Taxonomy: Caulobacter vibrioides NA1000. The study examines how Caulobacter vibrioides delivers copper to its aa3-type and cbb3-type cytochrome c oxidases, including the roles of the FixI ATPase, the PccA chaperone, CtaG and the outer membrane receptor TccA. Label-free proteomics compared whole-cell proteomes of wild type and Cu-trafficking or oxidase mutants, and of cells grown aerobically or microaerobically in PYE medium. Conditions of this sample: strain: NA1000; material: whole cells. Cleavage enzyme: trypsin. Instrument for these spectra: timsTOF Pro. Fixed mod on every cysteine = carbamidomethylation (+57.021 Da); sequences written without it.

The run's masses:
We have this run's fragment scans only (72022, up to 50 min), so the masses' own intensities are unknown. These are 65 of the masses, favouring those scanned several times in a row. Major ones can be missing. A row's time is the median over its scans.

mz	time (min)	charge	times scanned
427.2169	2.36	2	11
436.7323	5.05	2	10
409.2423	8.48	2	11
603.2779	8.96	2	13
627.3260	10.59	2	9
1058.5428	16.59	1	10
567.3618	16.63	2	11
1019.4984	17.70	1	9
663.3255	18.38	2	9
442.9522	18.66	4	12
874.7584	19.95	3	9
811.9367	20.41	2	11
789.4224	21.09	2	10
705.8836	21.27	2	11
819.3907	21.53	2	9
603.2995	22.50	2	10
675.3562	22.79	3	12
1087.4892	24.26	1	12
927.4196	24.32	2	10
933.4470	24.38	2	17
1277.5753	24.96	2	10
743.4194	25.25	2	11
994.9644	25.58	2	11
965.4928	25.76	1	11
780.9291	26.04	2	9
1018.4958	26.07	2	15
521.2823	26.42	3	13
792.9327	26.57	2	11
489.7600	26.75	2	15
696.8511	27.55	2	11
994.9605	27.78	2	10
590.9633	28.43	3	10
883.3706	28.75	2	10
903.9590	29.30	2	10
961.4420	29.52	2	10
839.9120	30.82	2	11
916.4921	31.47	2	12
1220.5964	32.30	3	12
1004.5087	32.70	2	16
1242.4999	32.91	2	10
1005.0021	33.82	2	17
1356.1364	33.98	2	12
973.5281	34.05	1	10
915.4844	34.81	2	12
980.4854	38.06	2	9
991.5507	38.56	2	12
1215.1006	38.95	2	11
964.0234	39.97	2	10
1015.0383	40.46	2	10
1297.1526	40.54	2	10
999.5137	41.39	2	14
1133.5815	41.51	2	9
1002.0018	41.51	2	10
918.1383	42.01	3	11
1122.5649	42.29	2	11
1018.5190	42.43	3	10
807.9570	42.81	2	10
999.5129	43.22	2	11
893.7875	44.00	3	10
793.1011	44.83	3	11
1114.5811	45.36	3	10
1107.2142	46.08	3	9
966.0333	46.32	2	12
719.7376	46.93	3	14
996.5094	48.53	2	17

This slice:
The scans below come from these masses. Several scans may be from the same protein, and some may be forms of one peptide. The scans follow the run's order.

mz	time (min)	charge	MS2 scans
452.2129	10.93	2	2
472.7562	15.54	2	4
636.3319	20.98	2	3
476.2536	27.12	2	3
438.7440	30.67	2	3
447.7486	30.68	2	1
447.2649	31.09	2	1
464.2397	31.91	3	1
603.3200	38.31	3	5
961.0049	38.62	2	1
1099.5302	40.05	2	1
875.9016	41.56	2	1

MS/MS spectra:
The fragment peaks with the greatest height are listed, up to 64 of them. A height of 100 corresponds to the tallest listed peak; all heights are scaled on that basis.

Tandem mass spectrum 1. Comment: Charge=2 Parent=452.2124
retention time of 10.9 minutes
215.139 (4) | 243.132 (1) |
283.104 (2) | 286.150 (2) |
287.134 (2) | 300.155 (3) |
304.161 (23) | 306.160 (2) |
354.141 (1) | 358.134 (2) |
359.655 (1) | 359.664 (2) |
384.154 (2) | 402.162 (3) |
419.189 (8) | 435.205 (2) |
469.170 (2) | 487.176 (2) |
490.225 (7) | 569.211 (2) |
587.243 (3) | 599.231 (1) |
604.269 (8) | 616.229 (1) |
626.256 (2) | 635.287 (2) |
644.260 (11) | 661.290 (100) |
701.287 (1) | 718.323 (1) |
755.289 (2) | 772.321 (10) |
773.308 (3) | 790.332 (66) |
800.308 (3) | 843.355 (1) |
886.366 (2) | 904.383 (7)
Assigned peaks: y2 +ER 304.161, y3 +D 419.189, y4 +A 490.225, y5 +N 604.269, y6 +G 661.290, y7 +E 790.332, b2 +IE 243.132, b3 +G 300.155, y2-H2O 286.150, y2-NH3 287.134, y3-NH3 402.162, y5-NH3 587.243, y6-NH3 644.260, y7-H2O 772.321, y7-NH3 773.308, a2 215.139, int(GNAD) 358.134
Ranked matches:
1. IEGNADER (very high)

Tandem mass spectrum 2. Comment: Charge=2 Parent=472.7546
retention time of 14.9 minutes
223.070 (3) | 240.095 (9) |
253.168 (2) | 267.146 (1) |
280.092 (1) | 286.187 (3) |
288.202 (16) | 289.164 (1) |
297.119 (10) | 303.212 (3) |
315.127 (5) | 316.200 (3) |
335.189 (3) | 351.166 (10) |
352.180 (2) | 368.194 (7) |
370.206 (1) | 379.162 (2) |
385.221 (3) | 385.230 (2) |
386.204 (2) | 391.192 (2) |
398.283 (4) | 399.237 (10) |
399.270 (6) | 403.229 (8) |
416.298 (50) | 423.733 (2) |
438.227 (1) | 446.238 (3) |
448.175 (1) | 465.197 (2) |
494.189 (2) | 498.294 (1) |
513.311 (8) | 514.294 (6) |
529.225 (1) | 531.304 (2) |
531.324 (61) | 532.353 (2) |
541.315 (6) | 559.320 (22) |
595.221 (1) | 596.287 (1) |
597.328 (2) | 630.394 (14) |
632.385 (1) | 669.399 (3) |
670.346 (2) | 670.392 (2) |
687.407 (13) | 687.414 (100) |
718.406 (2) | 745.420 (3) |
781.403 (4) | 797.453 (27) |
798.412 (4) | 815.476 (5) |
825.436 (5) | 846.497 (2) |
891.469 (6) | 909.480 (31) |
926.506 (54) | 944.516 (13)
Assigned peaks: no ion series assigned
Ranked matches: unassigned
Seems to contain ions of: EQGVDLRK [z=2] - y2 303.212, b3 315.127, y3 416.298, b5 529.225, y4 531.324, y5 630.394, y6 687.414, b7 798.412, y7 815.476

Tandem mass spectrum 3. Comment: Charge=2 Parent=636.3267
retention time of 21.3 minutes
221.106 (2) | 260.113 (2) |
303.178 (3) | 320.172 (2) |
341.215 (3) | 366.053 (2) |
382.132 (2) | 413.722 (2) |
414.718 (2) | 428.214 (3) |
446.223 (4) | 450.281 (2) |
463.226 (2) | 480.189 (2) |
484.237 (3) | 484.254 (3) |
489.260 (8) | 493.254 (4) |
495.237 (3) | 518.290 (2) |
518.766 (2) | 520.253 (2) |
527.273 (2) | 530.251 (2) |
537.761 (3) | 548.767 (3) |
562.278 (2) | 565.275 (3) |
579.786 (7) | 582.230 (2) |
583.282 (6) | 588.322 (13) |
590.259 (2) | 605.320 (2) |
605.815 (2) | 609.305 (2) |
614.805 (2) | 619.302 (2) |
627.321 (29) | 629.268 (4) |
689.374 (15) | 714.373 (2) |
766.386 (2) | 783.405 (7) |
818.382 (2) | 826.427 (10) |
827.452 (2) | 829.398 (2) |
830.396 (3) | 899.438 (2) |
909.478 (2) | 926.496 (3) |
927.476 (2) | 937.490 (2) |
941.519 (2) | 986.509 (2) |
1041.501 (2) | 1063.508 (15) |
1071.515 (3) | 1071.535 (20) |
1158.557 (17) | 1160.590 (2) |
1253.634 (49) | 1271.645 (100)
Assigned peaks: y3 +AGR 303.178, y4 +W 489.260, y5 +V 588.322, y6 +T 689.374, y7 +H 826.427, y7^2 413.722, y8 +T 927.476, y10 +SG 1071.535, y11 +S 1158.557, y11^2 579.786, b5 446.223, b6 +H 583.282, b8 +TV 783.405, y8-H2O 909.478, y9-NH3^2 484.237, y10-H2O^2 527.273, b5-H2O 428.214, b6-H2O 565.275, precursor-H2O^2 627.321, precursor 1271.645
Ranked matches:
1. LSSGTHTVWAGR (very high)

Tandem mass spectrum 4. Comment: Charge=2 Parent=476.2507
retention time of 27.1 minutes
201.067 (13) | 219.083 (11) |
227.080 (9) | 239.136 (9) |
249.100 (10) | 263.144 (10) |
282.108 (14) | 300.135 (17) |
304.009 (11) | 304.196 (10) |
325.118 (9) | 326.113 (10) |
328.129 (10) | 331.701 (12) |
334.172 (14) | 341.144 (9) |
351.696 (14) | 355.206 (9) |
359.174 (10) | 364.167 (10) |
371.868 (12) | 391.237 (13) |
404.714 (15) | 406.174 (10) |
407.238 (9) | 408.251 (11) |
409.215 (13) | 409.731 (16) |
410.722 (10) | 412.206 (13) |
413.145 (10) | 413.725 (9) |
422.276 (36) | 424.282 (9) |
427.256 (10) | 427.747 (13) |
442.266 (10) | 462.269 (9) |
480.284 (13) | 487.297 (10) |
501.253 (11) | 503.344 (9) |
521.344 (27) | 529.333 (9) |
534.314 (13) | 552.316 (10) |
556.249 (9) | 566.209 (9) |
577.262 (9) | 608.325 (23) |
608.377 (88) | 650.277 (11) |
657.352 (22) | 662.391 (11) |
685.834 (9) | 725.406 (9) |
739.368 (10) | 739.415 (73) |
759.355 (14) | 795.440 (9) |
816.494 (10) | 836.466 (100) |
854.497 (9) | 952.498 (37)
Assigned peaks: y3 +FKK 422.276, y4 +V 521.344, y5 +S 608.377, y6 +M 739.415, y7 +P 836.466, y7-H2O^2 409.731, b3-H2O 326.113, b4-H2O 413.145, int(SVFK) 462.269
Ranked matches:
1. DPMSVFKK (very high)

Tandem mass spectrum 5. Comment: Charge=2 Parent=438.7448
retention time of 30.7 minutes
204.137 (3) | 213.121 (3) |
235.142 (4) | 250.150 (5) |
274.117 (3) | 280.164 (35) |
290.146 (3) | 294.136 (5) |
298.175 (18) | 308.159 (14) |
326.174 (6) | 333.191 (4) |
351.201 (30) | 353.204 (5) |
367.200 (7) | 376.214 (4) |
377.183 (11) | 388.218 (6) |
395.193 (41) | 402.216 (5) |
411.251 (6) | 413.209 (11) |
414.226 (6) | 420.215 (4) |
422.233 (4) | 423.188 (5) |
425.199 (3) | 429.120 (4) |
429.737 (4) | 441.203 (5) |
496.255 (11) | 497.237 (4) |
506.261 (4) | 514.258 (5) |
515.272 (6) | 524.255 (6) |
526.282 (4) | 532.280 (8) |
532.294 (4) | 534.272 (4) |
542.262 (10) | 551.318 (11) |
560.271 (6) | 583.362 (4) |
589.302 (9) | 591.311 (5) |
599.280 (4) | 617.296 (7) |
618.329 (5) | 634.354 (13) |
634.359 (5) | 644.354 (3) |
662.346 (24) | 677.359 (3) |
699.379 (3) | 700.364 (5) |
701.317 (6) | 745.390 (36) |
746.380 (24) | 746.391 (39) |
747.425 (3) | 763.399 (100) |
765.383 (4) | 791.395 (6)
Assigned peaks: y2 +GK 204.137, y3 +F 351.201, y5 +IS 551.318, y6 +T(-h2o) 634.354, y7 +E 763.399, b3 +IET(-h2o) 326.174, b5 +IS 526.282, y3-H2O 333.191, y7-H2O 745.390, y7-NH3 746.380, b3-H2O 308.159, a3 298.175, precursor-H2O^2 429.737
Ranked matches:
1. IET(-h2o)ISFGK (high)

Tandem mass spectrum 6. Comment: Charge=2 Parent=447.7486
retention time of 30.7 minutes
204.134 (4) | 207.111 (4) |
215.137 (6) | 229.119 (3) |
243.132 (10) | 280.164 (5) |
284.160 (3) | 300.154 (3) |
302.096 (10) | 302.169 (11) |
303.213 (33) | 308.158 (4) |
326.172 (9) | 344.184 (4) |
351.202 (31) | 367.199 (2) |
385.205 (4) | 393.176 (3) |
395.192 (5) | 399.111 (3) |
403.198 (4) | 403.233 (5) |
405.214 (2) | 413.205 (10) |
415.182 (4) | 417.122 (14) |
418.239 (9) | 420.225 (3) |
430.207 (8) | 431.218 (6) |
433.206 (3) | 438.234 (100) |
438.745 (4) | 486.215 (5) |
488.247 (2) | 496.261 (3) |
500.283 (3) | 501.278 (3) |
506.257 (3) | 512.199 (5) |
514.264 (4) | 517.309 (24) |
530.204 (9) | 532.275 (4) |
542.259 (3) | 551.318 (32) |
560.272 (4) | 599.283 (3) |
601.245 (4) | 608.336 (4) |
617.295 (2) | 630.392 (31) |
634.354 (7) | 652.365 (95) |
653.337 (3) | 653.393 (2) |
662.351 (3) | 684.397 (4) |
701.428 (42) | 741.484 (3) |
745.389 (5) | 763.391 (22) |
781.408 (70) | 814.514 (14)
Relative to scan 5, this peptide measures about 18.01 Da heavier. Recurring here: that scan's y2, y3 and y5. Moved by the same mass: that scan's b3 to 344.184, y6 to 652.365, y7 to 781.408.
Assigned peaks: y2 +GK 204.134, y3 +F 351.202, y4 +S 438.234, y5 +I 551.318, y6 +T 652.365, y7 +E 781.408, b2 +IE 243.132, b3 +T 344.184, y4-H2O 420.225, y6-H2O 634.354, y7-H2O 763.391, b3-H2O 326.172, a2 215.137, precursor-H2O^2 438.745, int(TIS-H2O) 284.160, int(TIS) 302.169, int(ISFG) 405.214
Ranked matches:
1. IETISFGK (very high)
Probably mixed in: LDDADLAIVDKR [z=3] - b2 229.119, y2 303.213, b4 415.182, y3 418.239, y4 517.309, b5 530.204, y5 630.392, y6 701.428, y7 814.514

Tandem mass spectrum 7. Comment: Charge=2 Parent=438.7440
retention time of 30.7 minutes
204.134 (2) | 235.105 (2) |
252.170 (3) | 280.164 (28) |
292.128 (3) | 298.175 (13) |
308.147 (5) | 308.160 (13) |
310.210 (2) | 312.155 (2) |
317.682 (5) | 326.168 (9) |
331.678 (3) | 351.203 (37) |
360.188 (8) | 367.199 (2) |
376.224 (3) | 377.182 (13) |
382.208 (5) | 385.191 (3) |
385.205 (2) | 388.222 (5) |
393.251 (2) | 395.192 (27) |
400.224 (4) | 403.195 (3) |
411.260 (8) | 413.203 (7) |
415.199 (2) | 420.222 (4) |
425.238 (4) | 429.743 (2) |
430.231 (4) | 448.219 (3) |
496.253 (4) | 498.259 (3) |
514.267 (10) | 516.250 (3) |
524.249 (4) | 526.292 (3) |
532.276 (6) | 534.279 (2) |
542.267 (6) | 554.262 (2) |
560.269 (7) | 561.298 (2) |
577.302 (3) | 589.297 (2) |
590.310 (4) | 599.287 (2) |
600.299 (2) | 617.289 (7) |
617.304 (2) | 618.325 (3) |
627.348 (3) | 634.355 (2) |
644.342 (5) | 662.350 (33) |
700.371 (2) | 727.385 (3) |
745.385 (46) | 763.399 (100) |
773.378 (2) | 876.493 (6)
Assigned peaks: y2 +GK 204.134, y3 +F 351.203, y6 +T(-h2o)IS 634.355, y6^2 317.682, y7 +E 763.399, y7^2 382.208, b3 +IET(-h2o) 326.168, b5 +IS 526.292, y4-H2O 420.222, y7-H2O 745.385, b3-H2O 308.160, a3 298.175, precursor-H2O^2 429.743, precursor-NH3^2 430.231, int(SFG) 292.128, int(ET(-h2o)IS) 413.203
Ranked matches:
1. IET(-h2o)ISFGK (low)
2. IETIS(-h2o)FGK (very low)

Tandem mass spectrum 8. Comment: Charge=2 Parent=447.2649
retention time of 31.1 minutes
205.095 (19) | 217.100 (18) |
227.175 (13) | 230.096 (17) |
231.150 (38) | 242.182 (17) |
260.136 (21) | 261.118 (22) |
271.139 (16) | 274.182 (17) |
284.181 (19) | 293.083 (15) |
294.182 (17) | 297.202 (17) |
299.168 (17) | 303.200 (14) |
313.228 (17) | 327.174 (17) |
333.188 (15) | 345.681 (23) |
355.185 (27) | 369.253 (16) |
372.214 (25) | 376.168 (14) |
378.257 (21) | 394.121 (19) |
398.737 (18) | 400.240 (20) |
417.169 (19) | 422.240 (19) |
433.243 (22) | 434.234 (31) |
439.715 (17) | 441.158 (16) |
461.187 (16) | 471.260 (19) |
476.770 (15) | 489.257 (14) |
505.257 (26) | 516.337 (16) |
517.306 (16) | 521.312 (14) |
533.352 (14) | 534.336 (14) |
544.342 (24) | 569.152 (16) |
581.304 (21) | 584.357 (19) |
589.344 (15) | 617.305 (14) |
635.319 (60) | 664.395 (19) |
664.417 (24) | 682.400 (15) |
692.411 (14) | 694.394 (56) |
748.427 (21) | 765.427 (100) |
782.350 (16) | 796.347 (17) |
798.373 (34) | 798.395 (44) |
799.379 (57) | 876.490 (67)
Assigned peaks: y2 +WK 333.188, y3 +T 434.234, y4 +F 581.304, y5 +L 694.394, y6 +A 765.427, b3 +KAL 313.228
Ranked matches:
1. KALFTWK (very high)

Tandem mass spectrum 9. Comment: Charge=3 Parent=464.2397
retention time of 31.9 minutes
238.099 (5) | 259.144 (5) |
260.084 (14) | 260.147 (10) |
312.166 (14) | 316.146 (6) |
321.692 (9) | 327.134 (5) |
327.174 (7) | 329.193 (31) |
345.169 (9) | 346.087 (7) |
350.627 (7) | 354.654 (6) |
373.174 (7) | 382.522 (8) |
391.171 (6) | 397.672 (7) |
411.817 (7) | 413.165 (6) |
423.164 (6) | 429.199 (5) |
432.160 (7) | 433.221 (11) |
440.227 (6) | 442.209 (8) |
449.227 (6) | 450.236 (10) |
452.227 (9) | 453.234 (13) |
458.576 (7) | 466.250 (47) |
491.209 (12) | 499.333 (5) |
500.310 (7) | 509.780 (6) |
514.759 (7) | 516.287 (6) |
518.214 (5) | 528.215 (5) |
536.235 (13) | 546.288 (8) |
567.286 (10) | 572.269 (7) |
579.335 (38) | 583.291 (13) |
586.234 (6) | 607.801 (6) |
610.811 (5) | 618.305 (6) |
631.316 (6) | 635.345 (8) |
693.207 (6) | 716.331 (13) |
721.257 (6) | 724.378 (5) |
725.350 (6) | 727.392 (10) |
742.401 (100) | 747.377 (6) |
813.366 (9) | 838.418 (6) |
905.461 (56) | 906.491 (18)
Assigned peaks: y3 +GPR 329.193, y4 +H 466.250, y5 +L 579.335, y6 +Y 742.401, y7 +Y 905.461, y7^2 453.234, y8^2 +L 509.780, y9^2 +D 567.286, y10^2 +S 610.811, b4 373.174, y3-NH3 312.166, y4-NH3 449.227, b6-H2O 631.316, precursor-NH3^3 458.576, int(YY) 327.134
Ranked matches:
1. LGSDLYYLHGPR (very high)

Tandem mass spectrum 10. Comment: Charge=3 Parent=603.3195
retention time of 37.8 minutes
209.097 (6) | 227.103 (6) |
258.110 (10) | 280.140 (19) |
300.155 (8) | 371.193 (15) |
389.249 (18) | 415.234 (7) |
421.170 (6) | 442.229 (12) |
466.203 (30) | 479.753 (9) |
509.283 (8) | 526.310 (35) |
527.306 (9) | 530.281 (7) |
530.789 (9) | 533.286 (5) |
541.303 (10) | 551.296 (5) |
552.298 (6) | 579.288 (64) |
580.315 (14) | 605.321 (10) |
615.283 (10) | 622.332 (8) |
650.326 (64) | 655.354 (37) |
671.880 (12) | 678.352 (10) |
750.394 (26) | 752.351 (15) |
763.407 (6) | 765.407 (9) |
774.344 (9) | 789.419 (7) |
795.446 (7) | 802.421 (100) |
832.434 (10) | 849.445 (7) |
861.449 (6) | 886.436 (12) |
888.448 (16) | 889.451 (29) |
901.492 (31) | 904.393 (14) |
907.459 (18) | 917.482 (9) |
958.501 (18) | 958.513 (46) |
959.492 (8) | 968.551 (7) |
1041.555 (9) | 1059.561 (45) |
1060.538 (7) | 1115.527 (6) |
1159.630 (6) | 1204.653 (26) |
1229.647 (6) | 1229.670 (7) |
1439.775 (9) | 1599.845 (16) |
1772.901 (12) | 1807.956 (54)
Assigned peaks: y3 +LTR 389.249, y4 +H 526.310, y5 +E 655.354, y6 +F 802.421, y7 +V 901.492, y8 +G 958.513, y8^2 479.753, y9 +T 1059.561, y9^2 530.281, y11 +AV 1229.670, y12^2 +I 671.880, y15 +AAD 1599.845, b3 +AHA 280.140, b5 +AD 466.203, b6 +I 579.288, b7 +A 650.326, b10 +VTG 907.459, y4-NH3 509.283, y9-H2O 1041.555, y13-H2O 1439.775, b9-H2O 832.434, b10-H2O 889.451, a6 551.296, a7 622.332, precursor 1807.956, int(AAD) 258.110, int(ADI) 300.155, int(AADI) 371.193
Ranked matches:
1. AHAADIAVTGVFEHLTR (very high)

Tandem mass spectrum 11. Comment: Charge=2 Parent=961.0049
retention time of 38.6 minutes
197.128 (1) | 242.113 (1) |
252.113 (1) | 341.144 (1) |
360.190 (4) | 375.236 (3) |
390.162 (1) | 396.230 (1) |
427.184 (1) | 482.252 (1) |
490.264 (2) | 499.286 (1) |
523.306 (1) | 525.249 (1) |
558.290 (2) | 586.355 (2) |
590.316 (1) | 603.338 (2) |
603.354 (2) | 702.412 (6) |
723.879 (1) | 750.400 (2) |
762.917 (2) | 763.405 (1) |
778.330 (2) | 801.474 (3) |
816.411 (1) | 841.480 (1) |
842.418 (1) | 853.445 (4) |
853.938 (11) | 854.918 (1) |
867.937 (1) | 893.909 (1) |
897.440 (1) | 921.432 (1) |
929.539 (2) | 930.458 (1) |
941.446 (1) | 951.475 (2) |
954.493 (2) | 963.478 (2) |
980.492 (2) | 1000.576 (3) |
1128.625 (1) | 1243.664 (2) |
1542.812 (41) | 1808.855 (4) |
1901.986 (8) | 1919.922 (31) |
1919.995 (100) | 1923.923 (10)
Assigned peaks: y3 +VTR 375.236, y4 +D 490.264, y5 +L 603.338, y6 +V 702.412, y7 +V 801.474, y8 +Q 929.539, y9 +A 1000.576, y10 +Q 1128.625, y11 +D 1243.664, y14 +PTT 1542.812, y15^2 +Y 853.445, y14-H2O^2 762.917, y14-NH3^2 763.405, b2-H2O 197.128, b3-H2O 360.190, b5-H2O 558.290, precursor 1919.995
Ranked matches:
1. LTYPTTDQAQVVLDVTR via the M+1 peak (very high)

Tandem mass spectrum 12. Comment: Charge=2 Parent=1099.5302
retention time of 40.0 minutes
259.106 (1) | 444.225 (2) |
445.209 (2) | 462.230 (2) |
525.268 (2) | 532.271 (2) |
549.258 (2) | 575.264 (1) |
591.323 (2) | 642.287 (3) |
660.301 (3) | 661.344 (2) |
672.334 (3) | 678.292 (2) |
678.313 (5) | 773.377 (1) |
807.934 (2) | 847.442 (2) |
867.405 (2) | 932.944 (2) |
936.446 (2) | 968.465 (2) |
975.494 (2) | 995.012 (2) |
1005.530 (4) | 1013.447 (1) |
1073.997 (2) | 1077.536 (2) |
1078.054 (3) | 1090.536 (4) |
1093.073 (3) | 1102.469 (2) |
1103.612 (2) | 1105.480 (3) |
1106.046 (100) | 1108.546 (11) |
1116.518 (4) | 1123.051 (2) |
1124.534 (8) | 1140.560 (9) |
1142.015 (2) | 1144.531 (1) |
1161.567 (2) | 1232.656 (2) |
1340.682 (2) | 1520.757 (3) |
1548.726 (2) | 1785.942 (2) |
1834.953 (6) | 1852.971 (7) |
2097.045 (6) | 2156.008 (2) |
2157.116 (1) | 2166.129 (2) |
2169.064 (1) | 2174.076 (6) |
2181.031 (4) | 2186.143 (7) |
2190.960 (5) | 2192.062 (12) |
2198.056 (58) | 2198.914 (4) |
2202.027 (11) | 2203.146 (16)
Assigned peaks: y4 532.271, y7 +ATY 867.405, y8 +T 968.465, y14 1520.757, b4 462.230, b5 +S 549.258, b6 +E 678.313, b2-NH3 259.106, b4-H2O 444.225, b4-NH3 445.209, b6-H2O 660.301, precursor-H2O^2 1090.536, precursor 2198.056
Ranked matches:
1. QFSVSEPGGEVLTATYLEDR (high)

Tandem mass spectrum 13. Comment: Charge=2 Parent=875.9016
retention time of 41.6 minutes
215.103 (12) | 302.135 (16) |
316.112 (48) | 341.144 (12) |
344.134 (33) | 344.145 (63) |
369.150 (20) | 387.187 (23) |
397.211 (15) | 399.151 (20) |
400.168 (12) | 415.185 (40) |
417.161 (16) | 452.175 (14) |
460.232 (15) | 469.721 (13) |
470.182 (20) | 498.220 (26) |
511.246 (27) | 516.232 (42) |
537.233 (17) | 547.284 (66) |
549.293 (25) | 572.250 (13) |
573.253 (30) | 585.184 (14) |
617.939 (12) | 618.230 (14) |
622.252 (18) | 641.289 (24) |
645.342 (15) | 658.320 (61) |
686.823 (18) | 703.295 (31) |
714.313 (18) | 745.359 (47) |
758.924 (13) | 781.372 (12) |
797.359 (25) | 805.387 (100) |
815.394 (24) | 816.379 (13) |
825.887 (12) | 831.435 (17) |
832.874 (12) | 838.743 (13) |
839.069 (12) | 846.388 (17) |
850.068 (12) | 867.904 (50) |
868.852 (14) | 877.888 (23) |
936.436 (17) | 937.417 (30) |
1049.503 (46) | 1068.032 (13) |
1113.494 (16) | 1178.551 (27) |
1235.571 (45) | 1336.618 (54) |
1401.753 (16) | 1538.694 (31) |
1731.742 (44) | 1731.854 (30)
Assigned peaks: y3 +YSK 397.211, y4 +N 511.246, y5 +F 658.320, y6 +F 805.387, y7 +M 936.436, y8 +L 1049.503, y9 +E 1178.551, y10 +G 1235.571, y11 +T 1336.618, b2 +VD 215.103, b3 +E 344.145, b4 +A 415.185, b5 +T 516.232, b6 +G 573.253, b8 +EL 815.394, y5-NH3 641.289, b5-H2O 498.220, b8-H2O 797.359, a4 387.187, int(EAT) 302.135, int(DEA) 316.112, int(DEAT) 417.161, int(FFNY) 572.250
Ranked matches:
1. VDEATGELMFFNYSK (very high)

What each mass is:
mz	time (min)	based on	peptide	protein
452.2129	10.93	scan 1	IEGNADER	pal
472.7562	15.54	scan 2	no label	-
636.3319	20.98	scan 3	LSSGTHTVWAGR	Dioxygenase (A0A0H3C6L9)
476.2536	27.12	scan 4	DPMSVFKK	DUF2939 domain-containing protein (A0A0H3CA78)
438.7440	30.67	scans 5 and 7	IET(-h2o)ISFGK	pal
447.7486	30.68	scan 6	IETISFGK	pal
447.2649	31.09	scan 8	KALFTWK	DUF2939 domain-containing protein (A0A0H3CA78)
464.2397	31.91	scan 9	LGSDLYYLHGPR	Alpha-1,2-mannosidase (A0A0H3C5V0)
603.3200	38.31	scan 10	AHAADIAVTGVFEHLTR	SCP domain protein (A0A0H3C8G7)
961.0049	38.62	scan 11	LTYPTTDQAQVVLDVTR via the M+1 peak	Alpha-1,2-mannosidase (A0A0H3C5V0)
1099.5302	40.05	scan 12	QFSVSEPGGEVLTATYLEDR	SCP domain protein (A0A0H3C8G7)
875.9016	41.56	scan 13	VDEATGELMFFNYSK	Dioxygenase (A0A0H3C6L9)

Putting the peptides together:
- Scans 1, 5, 6 and 7: 2 peptides of Peptidoglycan-associated lipoprotein (pal, A0A0H3CC28). These scans cover residues 115-122 and 153-160 of its 188 residues.
- Scans 3 and 13: 2 peptides of Dioxygenase (CCNA_00815, A0A0H3C6L9). These scans cover residues 183-197 and 467-478 of its 483 residues.
- Scans 4 and 8: 2 peptides of DUF2939 domain-containing protein (CCNA_02608, A0A0H3CA78). These scans cover residues 79-86 and 173-179 of its 192 residues.
- Scans 9 and 11: 2 peptides of Alpha-1,2-mannosidase (CCNA_00610, A0A0H3C5V0). These scans cover residues 161-177 and 658-669 of its 867 residues.
- Scans 10 and 12: 2 peptides of SCP domain protein (CCNA_02202, A0A0H3C8G7). These scans cover residues 84-100 and 212-231 of its 265 residues.